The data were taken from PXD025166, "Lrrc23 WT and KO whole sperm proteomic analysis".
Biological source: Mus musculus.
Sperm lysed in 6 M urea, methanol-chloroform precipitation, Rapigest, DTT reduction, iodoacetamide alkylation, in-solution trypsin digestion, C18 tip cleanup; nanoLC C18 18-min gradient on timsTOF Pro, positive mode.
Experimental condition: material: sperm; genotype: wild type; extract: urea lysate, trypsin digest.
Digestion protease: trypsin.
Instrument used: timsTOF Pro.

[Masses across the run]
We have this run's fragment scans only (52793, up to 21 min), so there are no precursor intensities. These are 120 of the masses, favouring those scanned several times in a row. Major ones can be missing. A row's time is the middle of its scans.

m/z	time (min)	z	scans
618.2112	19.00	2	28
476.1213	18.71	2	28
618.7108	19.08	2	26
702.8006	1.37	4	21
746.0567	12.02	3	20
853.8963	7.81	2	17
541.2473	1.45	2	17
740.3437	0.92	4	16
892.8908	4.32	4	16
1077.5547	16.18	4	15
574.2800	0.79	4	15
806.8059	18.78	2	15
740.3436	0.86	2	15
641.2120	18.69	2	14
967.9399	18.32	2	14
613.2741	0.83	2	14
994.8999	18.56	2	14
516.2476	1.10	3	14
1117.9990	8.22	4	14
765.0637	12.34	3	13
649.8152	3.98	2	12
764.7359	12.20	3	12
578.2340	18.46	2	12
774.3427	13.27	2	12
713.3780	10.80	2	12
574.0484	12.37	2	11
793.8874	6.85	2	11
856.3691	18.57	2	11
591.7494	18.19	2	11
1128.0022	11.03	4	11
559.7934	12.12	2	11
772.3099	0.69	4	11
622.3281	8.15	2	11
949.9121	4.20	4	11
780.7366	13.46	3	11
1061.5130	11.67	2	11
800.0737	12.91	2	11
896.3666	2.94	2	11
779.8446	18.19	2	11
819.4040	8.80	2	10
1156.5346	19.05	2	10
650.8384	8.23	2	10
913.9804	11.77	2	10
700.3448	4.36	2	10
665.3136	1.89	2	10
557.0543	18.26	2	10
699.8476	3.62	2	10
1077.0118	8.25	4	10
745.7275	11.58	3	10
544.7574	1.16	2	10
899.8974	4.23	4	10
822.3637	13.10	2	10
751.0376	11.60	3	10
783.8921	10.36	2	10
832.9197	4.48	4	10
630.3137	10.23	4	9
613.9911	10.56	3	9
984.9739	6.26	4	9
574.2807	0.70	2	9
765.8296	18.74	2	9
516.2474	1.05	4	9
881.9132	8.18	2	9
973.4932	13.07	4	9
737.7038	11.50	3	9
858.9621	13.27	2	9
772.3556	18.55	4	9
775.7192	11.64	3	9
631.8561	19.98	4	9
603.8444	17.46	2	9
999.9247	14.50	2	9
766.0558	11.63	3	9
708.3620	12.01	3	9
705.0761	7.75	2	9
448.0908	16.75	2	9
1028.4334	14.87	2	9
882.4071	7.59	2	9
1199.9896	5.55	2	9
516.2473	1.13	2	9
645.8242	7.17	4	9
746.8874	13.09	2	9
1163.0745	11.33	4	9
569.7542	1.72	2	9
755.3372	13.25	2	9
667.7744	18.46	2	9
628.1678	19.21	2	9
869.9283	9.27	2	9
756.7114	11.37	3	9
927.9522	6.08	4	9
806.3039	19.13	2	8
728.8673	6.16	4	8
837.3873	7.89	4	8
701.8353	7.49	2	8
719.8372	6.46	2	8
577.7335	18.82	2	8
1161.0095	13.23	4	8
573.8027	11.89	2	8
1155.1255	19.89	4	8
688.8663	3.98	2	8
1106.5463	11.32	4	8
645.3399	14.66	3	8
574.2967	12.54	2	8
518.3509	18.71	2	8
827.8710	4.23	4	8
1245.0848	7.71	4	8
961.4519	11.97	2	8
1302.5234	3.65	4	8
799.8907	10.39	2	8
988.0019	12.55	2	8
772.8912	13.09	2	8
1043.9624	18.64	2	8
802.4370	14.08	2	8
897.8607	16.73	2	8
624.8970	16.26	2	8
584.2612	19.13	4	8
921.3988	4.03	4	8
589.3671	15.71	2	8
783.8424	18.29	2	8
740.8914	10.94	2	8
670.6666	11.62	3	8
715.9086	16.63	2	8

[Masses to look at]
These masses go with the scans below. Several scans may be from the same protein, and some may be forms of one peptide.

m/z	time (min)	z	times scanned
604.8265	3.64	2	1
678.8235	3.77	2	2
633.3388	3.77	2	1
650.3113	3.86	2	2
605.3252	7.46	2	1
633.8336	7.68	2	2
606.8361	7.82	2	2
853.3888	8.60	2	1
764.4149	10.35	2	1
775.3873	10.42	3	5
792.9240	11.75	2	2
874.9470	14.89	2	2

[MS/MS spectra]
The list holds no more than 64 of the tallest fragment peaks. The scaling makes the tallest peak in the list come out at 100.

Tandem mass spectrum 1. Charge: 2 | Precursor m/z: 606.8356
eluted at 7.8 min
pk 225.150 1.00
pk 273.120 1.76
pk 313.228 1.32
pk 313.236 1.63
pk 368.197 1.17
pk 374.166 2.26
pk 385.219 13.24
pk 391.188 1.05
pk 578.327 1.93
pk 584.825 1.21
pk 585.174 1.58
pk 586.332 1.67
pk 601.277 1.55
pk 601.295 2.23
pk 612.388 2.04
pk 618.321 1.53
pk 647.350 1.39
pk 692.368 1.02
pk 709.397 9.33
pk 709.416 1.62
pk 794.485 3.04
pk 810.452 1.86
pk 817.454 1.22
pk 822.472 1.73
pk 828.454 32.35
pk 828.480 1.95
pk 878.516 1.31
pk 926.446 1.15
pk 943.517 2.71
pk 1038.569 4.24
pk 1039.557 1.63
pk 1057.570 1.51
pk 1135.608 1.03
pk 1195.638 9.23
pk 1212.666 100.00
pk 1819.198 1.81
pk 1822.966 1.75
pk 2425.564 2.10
Peptide call: RLDPINLTDR (confident)
Fragment matches:
m/z 273.120: y2-NH3
m/z 368.197: b3-NH3
m/z 374.166: y3-NH3
m/z 385.219: b3
m/z 391.188: y3
m/z 578.327: b5-NH3
m/z 601.295: y5-NH3
m/z 618.321: y5
m/z 692.368: b6-NH3
m/z 709.397: b6
m/z 794.485: a7
m/z 810.452: y7-H2O
m/z 822.472: b7
m/z 828.454: y7
m/z 926.446: y8-NH3
m/z 1038.569: b9
m/z 1039.557: y9-NH3
m/z 1212.666: prec

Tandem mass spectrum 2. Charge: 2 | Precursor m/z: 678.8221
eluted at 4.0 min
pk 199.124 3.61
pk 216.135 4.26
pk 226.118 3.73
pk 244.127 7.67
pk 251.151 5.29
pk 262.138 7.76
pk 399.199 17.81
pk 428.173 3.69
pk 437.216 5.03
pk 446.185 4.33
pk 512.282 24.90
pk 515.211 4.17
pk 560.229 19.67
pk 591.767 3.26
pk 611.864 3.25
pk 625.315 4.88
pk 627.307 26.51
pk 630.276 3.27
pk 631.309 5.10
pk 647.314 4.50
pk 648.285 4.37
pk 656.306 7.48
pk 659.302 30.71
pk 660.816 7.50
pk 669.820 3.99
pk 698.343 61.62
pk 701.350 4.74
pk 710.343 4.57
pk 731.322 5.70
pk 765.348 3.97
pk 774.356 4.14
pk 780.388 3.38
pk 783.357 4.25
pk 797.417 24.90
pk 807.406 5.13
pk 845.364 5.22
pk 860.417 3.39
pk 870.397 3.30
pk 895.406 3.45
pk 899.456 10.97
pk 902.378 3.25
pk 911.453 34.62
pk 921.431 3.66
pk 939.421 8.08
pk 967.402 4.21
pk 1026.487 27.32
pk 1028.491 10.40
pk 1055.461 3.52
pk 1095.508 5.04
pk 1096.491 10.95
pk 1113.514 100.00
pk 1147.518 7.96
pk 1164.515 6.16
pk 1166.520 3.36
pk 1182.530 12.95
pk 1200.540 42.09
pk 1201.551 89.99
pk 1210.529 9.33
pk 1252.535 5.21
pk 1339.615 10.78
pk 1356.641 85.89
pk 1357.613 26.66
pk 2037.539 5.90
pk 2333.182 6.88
Peptide call: (cam)-VSSDNVADLHDK (probable)
Fragment matches:
m/z 216.135: a2
m/z 226.118: b2-H2O
m/z 244.127: b2
m/z 251.151: internal LH
m/z 262.138: y2
m/z 399.199: y3
m/z 428.173: b4-H2O
m/z 437.216: internal ADLH
m/z 446.185: b4
m/z 512.282: y4
m/z 560.229: b5
m/z 591.767: y11-H2O²⁺
m/z 627.307: y5
m/z 659.302: b6
m/z 669.820: prec-H2O²⁺
m/z 698.343: y6
m/z 780.388: y7-NH3
m/z 797.417: y7
m/z 845.364: b8
m/z 911.453: y8
m/z 1026.487: y9
m/z 1095.508: b10
m/z 1096.491: y10-NH3
m/z 1113.514: y10
m/z 1182.530: y11-H2O
m/z 1200.540: y11
m/z 1210.529: b11
m/z 1356.641: prec

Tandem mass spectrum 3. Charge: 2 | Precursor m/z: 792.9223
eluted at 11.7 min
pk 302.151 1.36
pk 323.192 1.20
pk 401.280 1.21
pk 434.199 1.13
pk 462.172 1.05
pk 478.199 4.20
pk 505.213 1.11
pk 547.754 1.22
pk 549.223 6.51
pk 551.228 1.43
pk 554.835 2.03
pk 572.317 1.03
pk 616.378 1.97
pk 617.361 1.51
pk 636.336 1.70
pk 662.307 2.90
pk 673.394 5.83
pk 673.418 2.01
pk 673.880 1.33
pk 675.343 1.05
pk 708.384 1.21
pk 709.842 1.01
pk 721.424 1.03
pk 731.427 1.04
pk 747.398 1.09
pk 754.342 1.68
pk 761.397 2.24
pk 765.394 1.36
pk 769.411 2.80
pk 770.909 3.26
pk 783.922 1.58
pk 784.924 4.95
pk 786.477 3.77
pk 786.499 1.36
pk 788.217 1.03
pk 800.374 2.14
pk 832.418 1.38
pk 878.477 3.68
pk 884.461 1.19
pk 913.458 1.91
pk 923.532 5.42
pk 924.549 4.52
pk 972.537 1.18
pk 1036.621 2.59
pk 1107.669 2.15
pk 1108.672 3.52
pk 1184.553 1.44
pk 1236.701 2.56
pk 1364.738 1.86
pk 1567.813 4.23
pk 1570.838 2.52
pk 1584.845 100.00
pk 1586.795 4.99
Peptide call: (cam)-YQEALHLGSQLLR (probable)
Fragment matches:
m/z 401.280: y3
m/z 478.199: b3
m/z 549.223: b4
m/z 616.378: y5
m/z 662.307: b5
m/z 673.394: y6
m/z 673.880: y12-H2O²⁺
m/z 783.922: prec-H2O²⁺
m/z 786.477: y7
m/z 923.532: y8
m/z 1036.621: y9
m/z 1107.669: y10
m/z 1184.553: b10
m/z 1236.701: y11
m/z 1364.738: y12
m/z 1584.845: prec

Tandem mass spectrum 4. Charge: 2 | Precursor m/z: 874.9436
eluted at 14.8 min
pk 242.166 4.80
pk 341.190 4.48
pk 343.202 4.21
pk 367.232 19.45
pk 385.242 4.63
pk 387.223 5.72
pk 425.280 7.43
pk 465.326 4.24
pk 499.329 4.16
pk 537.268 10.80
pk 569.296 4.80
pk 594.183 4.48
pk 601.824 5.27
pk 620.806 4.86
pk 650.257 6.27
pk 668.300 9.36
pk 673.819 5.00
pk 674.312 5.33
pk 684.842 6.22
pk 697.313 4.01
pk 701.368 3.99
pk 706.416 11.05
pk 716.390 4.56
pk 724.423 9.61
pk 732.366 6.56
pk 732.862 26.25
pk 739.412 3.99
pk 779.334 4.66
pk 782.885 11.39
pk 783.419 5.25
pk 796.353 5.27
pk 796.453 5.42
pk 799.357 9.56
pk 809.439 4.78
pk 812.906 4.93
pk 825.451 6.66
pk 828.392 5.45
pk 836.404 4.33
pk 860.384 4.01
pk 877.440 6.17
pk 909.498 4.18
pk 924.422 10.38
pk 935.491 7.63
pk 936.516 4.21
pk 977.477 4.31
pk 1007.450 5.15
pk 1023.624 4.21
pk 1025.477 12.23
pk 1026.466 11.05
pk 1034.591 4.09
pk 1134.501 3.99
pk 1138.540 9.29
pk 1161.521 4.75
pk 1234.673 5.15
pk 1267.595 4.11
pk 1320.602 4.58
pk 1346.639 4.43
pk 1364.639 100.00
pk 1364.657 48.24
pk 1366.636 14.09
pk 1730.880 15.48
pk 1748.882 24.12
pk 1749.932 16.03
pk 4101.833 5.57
Peptide call: ALTVPELTQQMFD(cam)AK (possible) / ALTVPELTQQM(cam)FDAK (unlikely)
The site of the modification is ambiguous.
Fragment matches, assuming the first:
m/z 367.232: b4-H2O
m/z 385.242: b4
m/z 537.268: y4
m/z 668.300: y5
m/z 673.819: y11-H2O²⁺
m/z 674.312: y11-NH3²⁺
m/z 706.416: b7-H2O
m/z 724.423: b7
m/z 732.366: y12²⁺
m/z 779.334: y6-NH3
m/z 782.885: y13²⁺
m/z 796.353: y6
m/z 924.422: y7
m/z 936.516: b9-NH3
m/z 1007.450: y8-H2O
m/z 1025.477: y8
m/z 1138.540: y9
m/z 1267.595: y10
m/z 1346.639: y11-H2O
m/z 1364.657: y11
m/z 1748.882: prec

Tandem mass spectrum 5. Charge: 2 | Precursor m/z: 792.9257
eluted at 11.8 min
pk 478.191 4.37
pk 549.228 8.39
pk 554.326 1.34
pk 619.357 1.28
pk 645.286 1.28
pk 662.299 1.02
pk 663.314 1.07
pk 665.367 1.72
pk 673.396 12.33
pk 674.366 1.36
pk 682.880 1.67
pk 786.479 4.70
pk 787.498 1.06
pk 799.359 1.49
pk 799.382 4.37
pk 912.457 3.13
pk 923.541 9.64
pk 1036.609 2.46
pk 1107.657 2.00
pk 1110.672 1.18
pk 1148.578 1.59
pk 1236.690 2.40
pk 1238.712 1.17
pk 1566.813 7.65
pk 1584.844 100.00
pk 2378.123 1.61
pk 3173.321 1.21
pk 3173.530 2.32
The same precursor as scan 3 and at about the same time. The peaks in common include that scan's b4, b5, y6, y7, y8, y9, y10 and y11.
Peptide call: (cam)-YQEALHLGSQLLR (probable)
Fragment matches:
m/z 478.191: b3
m/z 549.228: b4
m/z 554.326: y10²⁺
m/z 645.286: b5-NH3
m/z 662.299: b5
m/z 673.396: y6
m/z 674.366: y12-NH3²⁺
m/z 682.880: y12²⁺
m/z 786.479: y7
m/z 799.382: b6
m/z 912.457: b7
m/z 923.541: y8
m/z 1036.609: y9
m/z 1107.657: y10
m/z 1236.690: y11
m/z 1584.844: prec

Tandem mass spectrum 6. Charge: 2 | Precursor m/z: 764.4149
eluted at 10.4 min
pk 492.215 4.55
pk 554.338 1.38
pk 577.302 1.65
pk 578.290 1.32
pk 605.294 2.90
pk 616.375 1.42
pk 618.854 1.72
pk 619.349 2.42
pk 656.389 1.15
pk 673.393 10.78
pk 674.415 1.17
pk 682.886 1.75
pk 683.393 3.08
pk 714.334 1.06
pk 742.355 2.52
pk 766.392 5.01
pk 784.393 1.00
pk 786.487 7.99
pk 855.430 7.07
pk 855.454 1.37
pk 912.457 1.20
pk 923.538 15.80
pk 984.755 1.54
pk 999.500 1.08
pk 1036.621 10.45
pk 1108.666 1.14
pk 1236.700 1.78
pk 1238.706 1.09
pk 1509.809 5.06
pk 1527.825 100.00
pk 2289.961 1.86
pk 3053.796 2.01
Against scan 3, the neutral mass is about 57.01 Da lighter. Shared peaks include scan 3's y5, y6, y7, y8, y9 and y11. Shifted by that mass: that scan's b4 to 492.215, b5 to 605.294.
Peptide call: YQEALHLGSQLLR (confident)
Fragment matches:
m/z 492.215: b4
m/z 554.338: y10²⁺
m/z 605.294: b5
m/z 616.375: y5
m/z 618.854: y11²⁺
m/z 673.393: y6
m/z 682.886: y12²⁺
m/z 742.355: b6
m/z 786.487: y7
m/z 855.430: b7
m/z 912.457: b8
m/z 923.538: y8
m/z 999.500: b9
m/z 1036.621: y9
m/z 1236.700: y11
m/z 1527.825: prec

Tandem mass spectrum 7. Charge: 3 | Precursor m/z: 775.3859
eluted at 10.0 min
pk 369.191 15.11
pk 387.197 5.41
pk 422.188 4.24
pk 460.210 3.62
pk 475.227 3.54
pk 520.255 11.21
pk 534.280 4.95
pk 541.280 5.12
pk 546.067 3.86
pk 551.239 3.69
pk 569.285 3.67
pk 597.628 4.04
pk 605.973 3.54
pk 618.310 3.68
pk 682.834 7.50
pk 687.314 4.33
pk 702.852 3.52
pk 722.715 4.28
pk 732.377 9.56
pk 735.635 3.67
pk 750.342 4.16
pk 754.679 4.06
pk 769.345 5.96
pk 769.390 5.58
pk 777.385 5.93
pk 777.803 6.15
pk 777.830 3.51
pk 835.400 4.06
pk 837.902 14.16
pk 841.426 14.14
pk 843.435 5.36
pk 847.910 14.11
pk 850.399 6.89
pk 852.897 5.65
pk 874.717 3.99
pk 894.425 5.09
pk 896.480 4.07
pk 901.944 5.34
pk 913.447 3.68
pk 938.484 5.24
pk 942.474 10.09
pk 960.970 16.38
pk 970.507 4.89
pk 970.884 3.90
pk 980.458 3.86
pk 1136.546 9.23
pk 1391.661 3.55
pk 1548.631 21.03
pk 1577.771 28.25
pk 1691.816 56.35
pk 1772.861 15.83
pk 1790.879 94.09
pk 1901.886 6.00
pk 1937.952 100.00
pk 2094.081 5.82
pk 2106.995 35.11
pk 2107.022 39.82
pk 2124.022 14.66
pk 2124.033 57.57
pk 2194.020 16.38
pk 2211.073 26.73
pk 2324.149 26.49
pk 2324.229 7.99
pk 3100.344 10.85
Peptide call: ISWFVNNVEVH(cam)TAQTQTHR (likely)
Fragment matches:
m/z 369.191: b3-H2O
m/z 387.197: b3
m/z 475.227: internal FVNN
m/z 520.255: internal SWFV
m/z 534.280: b4
m/z 541.280: y4
m/z 618.310: y10²⁺
m/z 682.834: y11²⁺
m/z 732.377: y12²⁺
m/z 769.390: prec-H2O³⁺
m/z 837.902: y14-NH3²⁺
m/z 841.426: y7
m/z 942.474: y8
m/z 960.970: y16-NH3²⁺
m/z 1136.546: y9
m/z 1577.771: y13
m/z 1691.816: y14
m/z 1772.861: y15-H2O
m/z 1790.879: y15
m/z 1937.952: y16
m/z 2107.022: y17-NH3
m/z 2124.033: y17
m/z 2194.020: y18-NH3
m/z 2211.073: y18
m/z 2324.149: prec

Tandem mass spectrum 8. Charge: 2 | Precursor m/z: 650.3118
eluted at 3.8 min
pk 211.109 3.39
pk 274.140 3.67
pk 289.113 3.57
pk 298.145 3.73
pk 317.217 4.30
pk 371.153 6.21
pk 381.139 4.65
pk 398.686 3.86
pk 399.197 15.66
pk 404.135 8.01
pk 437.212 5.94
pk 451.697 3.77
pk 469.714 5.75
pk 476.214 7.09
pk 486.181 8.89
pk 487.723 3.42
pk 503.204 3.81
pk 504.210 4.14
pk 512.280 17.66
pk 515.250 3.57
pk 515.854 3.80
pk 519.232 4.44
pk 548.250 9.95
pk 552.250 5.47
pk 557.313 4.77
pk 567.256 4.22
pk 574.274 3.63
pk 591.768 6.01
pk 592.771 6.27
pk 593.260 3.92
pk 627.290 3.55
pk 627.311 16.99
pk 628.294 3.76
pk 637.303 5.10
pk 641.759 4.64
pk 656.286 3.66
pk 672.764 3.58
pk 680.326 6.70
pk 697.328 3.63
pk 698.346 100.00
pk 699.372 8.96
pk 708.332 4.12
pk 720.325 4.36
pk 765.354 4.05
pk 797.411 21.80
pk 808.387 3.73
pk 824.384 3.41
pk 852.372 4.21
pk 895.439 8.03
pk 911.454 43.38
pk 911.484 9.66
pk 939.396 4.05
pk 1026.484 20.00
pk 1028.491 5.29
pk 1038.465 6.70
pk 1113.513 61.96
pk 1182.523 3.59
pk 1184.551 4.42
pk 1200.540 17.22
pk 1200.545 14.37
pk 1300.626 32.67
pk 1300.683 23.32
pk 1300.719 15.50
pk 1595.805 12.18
Relative to scan 2, the neutral mass is about 57.02 Da lighter. Recurring here: that scan's y4, y5, y6, y7, y8, y9, y10 and y11. Moved by the same mass: scan 2's b5 to 503.204.
Peptide call: VSSDNVADLHDK (confident)
Fragment matches:
m/z 274.140: b3
m/z 371.153: b4-H2O
m/z 399.197: y3
m/z 437.212: internal ADLH
m/z 486.181: b5-NH3
m/z 503.204: b5
m/z 512.280: y4
m/z 548.250: y10-H2O²⁺
m/z 591.768: y11-H2O²⁺
m/z 627.311: y5
m/z 656.286: b7-NH3
m/z 680.326: y6-H2O
m/z 698.346: y6
m/z 797.411: y7
m/z 911.454: y8
m/z 1026.484: y9
m/z 1113.513: y10
m/z 1182.523: y11-H2O
m/z 1200.545: y11

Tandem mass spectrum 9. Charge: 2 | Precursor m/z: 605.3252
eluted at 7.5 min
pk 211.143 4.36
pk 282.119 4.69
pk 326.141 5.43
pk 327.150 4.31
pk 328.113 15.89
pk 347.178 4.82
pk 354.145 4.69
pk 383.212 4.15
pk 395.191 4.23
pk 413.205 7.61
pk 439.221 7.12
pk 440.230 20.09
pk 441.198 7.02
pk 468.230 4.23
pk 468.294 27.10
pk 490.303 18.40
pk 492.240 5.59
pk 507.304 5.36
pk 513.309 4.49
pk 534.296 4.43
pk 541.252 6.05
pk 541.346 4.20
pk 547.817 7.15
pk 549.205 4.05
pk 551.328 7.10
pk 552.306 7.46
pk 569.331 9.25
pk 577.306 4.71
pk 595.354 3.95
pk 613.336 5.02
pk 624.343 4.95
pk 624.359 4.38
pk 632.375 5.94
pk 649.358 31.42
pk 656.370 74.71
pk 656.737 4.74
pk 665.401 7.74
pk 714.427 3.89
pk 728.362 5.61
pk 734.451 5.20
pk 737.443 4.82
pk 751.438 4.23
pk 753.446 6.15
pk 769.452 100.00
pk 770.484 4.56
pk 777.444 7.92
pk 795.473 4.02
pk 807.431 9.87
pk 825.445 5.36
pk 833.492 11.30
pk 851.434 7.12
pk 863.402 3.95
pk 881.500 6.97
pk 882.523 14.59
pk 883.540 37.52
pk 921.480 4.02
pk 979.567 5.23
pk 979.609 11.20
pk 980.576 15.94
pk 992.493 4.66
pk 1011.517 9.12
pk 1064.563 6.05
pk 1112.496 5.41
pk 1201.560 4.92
Peptide call: DDPIISTHLAK (confident)
Fragment matches:
m/z 211.143: internal PI
m/z 328.113: b3
m/z 441.198: b4
m/z 468.294: y4
m/z 490.303: y9²⁺
m/z 547.817: y10²⁺
m/z 551.328: y5-H2O
m/z 552.306: y5-NH3
m/z 569.331: y5
m/z 656.370: y6
m/z 751.438: y7-H2O
m/z 769.452: y7
m/z 882.523: y8
m/z 979.609: y9
m/z 992.493: b9

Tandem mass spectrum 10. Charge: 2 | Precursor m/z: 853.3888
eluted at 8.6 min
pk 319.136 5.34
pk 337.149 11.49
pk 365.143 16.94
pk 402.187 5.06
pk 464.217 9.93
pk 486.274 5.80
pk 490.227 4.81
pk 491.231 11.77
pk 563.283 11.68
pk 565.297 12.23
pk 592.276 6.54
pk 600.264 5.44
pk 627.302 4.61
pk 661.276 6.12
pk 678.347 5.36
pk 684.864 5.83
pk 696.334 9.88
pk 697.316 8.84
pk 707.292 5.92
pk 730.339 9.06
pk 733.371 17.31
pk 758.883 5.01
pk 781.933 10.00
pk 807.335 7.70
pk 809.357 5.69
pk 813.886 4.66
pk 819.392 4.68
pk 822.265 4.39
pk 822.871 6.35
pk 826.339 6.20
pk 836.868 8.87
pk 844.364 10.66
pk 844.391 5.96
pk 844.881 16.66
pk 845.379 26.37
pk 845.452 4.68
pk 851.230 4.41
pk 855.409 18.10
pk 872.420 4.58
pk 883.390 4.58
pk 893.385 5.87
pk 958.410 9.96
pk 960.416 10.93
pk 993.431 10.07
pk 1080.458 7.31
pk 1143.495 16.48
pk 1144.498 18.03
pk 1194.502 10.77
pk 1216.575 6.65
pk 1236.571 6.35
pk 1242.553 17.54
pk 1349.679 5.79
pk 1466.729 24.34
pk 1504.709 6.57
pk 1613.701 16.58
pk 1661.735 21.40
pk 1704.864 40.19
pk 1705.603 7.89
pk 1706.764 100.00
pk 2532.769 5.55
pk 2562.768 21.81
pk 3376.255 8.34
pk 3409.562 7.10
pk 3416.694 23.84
Peptide call: NSYVVGQYDDPASYK (probable)
Fragment matches:
m/z 337.149: a3
m/z 365.143: b3
m/z 464.217: b4
m/z 563.283: b5
m/z 565.297: y5
m/z 730.339: b7-H2O
m/z 844.391: prec-H2O²⁺
m/z 844.881: prec-NH3²⁺
m/z 845.379: prec-NH3²⁺ isotope
m/z 958.410: y8
m/z 1143.495: y10
m/z 1144.498: y10 isotope
m/z 1242.553: y11
m/z 1504.709: y13

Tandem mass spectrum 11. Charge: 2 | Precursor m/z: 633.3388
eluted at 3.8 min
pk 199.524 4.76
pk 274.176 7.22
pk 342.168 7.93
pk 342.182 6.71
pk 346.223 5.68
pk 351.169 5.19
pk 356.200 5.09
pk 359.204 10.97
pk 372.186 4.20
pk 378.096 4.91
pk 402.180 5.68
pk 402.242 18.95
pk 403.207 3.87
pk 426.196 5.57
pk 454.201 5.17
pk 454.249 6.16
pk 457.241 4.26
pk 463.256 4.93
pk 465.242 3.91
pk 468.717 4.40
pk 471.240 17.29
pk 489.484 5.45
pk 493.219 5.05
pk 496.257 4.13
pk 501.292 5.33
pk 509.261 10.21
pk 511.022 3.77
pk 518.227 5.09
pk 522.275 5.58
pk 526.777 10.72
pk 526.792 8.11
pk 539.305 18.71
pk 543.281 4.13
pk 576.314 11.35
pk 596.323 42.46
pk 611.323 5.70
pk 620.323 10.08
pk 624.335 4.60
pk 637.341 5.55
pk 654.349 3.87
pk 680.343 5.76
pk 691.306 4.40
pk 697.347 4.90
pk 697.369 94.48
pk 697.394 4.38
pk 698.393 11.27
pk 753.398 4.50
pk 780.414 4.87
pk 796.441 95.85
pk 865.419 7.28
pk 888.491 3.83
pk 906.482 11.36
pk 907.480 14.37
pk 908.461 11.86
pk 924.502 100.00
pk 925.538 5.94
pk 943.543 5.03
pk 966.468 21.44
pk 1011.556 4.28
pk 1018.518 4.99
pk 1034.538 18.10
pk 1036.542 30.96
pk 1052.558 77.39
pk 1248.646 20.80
Peptide call: (cam)-GVQQVTGHGGLR (probable)
Fragment matches:
m/z 342.182: b3
m/z 402.242: y4
m/z 454.249: y9-NH3²⁺
m/z 457.241: internal QQVT
m/z 522.275: y5-NH3
m/z 526.777: y10²⁺
m/z 539.305: y5
m/z 576.314: y11²⁺
m/z 596.323: y6
m/z 624.335: prec-H2O²⁺
m/z 680.343: y7-NH3
m/z 697.369: y7
m/z 796.441: y8
m/z 906.482: y9-H2O
m/z 907.480: y9-NH3
m/z 924.502: y9
m/z 1034.538: y10-H2O
m/z 1052.558: y10

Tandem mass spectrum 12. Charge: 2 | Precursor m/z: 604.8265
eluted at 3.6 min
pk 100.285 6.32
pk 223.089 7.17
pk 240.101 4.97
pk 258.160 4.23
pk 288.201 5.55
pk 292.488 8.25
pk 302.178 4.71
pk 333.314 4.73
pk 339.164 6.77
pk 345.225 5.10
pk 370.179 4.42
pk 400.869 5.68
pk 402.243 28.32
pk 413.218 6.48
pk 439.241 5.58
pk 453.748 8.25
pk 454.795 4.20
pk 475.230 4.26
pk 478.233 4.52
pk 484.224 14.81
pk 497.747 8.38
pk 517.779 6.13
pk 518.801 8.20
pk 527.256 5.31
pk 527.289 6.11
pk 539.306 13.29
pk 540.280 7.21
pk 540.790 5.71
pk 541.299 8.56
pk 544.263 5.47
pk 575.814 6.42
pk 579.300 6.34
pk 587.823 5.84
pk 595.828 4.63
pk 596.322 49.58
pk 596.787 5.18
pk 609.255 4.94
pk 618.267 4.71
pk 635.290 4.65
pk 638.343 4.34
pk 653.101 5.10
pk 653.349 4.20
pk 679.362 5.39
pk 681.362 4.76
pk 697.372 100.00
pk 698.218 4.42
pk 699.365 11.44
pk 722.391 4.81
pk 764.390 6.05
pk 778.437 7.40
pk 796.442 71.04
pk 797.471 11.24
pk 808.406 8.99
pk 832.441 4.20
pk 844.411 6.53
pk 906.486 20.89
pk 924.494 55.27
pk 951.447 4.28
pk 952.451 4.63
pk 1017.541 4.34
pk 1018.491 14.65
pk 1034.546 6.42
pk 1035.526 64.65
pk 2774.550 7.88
Relative to scan 11, this peptide measures about 57.02 Da lighter. The peaks in common include scan 11's y4, y5, y6, y7, y8 and y9.
Peptide call: GVQQVTGHGGLR (confident)
Fragment matches:
m/z 288.201: y2
m/z 345.225: y3
m/z 402.243: y4
m/z 413.218: b4
m/z 453.748: y9-H2O²⁺
m/z 517.779: b11²⁺
m/z 539.306: y5
m/z 579.300: y6-NH3
m/z 595.828: prec-H2O²⁺
m/z 596.322: y6
m/z 679.362: y7-H2O
m/z 697.372: y7
m/z 778.437: y8-H2O
m/z 796.442: y8
m/z 906.486: y9-H2O
m/z 924.494: y9
m/z 1034.546: b11
m/z 1035.526: y10-NH3

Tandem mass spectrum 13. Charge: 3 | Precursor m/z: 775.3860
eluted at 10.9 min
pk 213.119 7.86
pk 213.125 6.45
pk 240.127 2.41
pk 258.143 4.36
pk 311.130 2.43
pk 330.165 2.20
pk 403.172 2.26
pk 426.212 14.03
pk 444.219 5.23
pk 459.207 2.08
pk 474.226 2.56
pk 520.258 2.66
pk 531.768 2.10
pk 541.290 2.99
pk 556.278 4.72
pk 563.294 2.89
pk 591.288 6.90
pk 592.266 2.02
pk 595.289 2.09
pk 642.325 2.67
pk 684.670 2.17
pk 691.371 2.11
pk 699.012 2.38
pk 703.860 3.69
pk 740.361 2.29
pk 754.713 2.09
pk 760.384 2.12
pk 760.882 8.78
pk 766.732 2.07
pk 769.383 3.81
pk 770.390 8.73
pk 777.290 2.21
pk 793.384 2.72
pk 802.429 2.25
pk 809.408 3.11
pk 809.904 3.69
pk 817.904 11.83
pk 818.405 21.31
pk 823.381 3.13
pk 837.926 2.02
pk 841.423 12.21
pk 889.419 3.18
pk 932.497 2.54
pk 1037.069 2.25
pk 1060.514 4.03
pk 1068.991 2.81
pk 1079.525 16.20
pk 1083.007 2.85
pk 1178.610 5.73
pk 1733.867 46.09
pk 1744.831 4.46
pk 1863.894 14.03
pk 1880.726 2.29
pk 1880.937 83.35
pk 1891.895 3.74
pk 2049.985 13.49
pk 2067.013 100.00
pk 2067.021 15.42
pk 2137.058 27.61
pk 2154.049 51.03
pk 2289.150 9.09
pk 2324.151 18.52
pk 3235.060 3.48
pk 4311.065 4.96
Peptide call: (cam)-ISWFVNNVEVHTAQTQTHR (probable)
Fragment matches:
m/z 258.143: b2
m/z 426.212: b3-H2O
m/z 444.219: b3
m/z 520.258: internal SWFV
m/z 531.768: y9-NH3²⁺
m/z 541.290: y4
m/z 563.294: a4
m/z 591.288: b4
m/z 642.325: y5
m/z 703.860: y12²⁺
m/z 760.882: y13²⁺
m/z 769.383: prec-H2O³⁺
m/z 770.390: y6
m/z 817.904: y14²⁺
m/z 818.405: y14²⁺ isotope
m/z 841.423: y7
m/z 1079.525: y9
m/z 1178.610: y10
m/z 1733.867: y15
m/z 1863.894: y16-NH3
m/z 1880.937: y16
m/z 2049.985: y17-NH3
m/z 2067.013: y17
m/z 2137.058: y18-NH3
m/z 2154.049: y18
m/z 2324.151: prec

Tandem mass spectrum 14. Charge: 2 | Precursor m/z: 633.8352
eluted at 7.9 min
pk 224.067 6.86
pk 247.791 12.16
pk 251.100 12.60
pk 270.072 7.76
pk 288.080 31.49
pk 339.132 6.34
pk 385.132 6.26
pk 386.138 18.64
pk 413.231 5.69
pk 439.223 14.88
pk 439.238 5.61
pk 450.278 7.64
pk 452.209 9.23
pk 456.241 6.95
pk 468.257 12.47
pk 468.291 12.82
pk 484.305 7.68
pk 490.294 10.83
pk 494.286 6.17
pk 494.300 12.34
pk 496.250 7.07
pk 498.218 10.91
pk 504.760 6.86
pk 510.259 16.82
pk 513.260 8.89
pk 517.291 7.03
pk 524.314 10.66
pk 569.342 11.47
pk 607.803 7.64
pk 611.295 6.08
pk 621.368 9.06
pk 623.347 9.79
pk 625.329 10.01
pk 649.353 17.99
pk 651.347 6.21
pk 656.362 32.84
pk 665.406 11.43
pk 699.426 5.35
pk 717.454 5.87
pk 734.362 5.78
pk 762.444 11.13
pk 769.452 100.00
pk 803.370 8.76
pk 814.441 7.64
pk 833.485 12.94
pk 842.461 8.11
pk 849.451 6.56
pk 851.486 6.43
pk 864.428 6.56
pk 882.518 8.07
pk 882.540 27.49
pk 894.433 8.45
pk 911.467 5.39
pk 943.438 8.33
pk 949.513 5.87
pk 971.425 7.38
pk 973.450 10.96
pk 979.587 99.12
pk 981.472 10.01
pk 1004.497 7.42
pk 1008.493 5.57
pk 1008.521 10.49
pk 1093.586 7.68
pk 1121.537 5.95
Against scan 9, this peptide measures about 57.02 Da heavier. Shared peaks include scan 9's y4, y5, y6, y7, y8, y9 and y9²⁺. Moved by the same mass: scan 9's b3 to 385.132, b4 to 498.218.
Peptide call: (cam)-DDPIISTHLAK (possible) / DD(cam)PIISTHLAK (unlikely) / D(cam)DPIISTHLAK (unlikely)
The site of the modification is ambiguous.
Fragment matches, assuming the first:
m/z 270.072: b2-H2O
m/z 288.080: b2
m/z 385.132: b3
m/z 450.278: y4-H2O
m/z 468.291: y4
m/z 490.294: y9²⁺
m/z 498.218: b4
m/z 569.342: y5
m/z 611.295: b5
m/z 625.329: prec-NH3²⁺
m/z 656.362: y6
m/z 769.452: y7
m/z 882.540: y8
m/z 979.587: y9

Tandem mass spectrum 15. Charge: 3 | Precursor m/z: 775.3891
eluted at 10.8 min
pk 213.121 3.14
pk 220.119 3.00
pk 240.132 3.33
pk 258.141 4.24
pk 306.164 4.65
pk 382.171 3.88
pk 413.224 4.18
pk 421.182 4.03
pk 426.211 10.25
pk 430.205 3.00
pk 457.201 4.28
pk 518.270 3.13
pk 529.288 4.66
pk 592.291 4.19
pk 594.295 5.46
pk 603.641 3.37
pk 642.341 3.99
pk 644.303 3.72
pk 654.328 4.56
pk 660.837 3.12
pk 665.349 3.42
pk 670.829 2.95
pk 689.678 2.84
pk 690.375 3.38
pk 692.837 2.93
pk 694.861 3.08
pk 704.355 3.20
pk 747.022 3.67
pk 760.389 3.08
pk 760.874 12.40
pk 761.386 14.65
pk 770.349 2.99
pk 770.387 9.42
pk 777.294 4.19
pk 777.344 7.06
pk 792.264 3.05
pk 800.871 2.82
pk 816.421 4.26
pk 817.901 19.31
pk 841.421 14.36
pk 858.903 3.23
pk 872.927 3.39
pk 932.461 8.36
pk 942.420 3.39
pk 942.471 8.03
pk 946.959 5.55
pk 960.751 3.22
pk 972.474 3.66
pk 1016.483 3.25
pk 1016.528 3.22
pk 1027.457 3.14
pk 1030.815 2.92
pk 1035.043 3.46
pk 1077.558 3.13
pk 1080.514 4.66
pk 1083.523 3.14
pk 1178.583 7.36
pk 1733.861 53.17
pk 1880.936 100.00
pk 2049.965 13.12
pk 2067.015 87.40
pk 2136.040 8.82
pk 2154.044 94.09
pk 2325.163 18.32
Same precursor as scan 13 and at about the same time. Shared peaks include that scan's y6, y7, y13²⁺, y14²⁺, y15, y16, y17 and y18.
Peptide call: (cam)-ISWFVNNVEVHTAQTQTHR (probable)
Fragment matches:
m/z 240.132: b2-H2O
m/z 258.141: b2
m/z 413.224: y3
m/z 426.211: b3-H2O
m/z 457.201: internal NNVE
m/z 642.341: y5
m/z 654.328: y11²⁺
m/z 689.678: y17³⁺
m/z 694.861: y12-H2O²⁺
m/z 760.874: y13²⁺
m/z 770.387: y6
m/z 817.901: y14²⁺
m/z 841.421: y7
m/z 932.461: y16-NH3²⁺
m/z 942.471: y8
m/z 1178.583: y10
m/z 1733.861: y15
m/z 1880.936: y16
m/z 2049.965: y17-NH3
m/z 2067.015: y17
m/z 2136.040: y18-H2O
m/z 2154.044: y18

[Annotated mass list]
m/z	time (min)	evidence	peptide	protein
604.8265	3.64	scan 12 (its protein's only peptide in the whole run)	GVQQVTGHGGLR	Ndufa12 (rests on one peptide)
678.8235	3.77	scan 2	(cam)-VSSDNVADLHDK	Psmb5
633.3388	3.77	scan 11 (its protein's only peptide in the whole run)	(cam)-GVQQVTGHGGLR	Ndufa12 (rests on one peptide)
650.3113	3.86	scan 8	VSSDNVADLHDK	Psmb5
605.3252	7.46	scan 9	DDPIISTHLAK	Psmd11
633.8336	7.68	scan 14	(cam)-DDPIISTHLAK (uncertain)	Psmd11, if the peptide is right
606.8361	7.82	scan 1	RLDPINLTDR	RtcA
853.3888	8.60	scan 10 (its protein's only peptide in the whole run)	NSYVVGQYDDPASYK	G6pd2 (rests on one peptide)
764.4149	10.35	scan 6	YQEALHLGSQLLR	Psmd11
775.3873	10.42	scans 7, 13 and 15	(cam)-ISWFVNNVEVHTAQTQTHR	Ig-like domain-containing protein (Q9D8L4) (or a close relative)
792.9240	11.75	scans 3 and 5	(cam)-YQEALHLGSQLLR	Psmd11
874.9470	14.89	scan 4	ALTVPELTQQMFD(cam)AK (uncertain)	Tubb4b (or a close relative), if the peptide is right

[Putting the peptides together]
- Scans 3, 5, 6 and 9: 2 peptides of 26S proteasome non-ATPase regulatory subunit 11 (Psmd11, Q8BG32). These scans cover residues 143-155 and 315-325 of its 422 residues. Scan 14 may belong here too.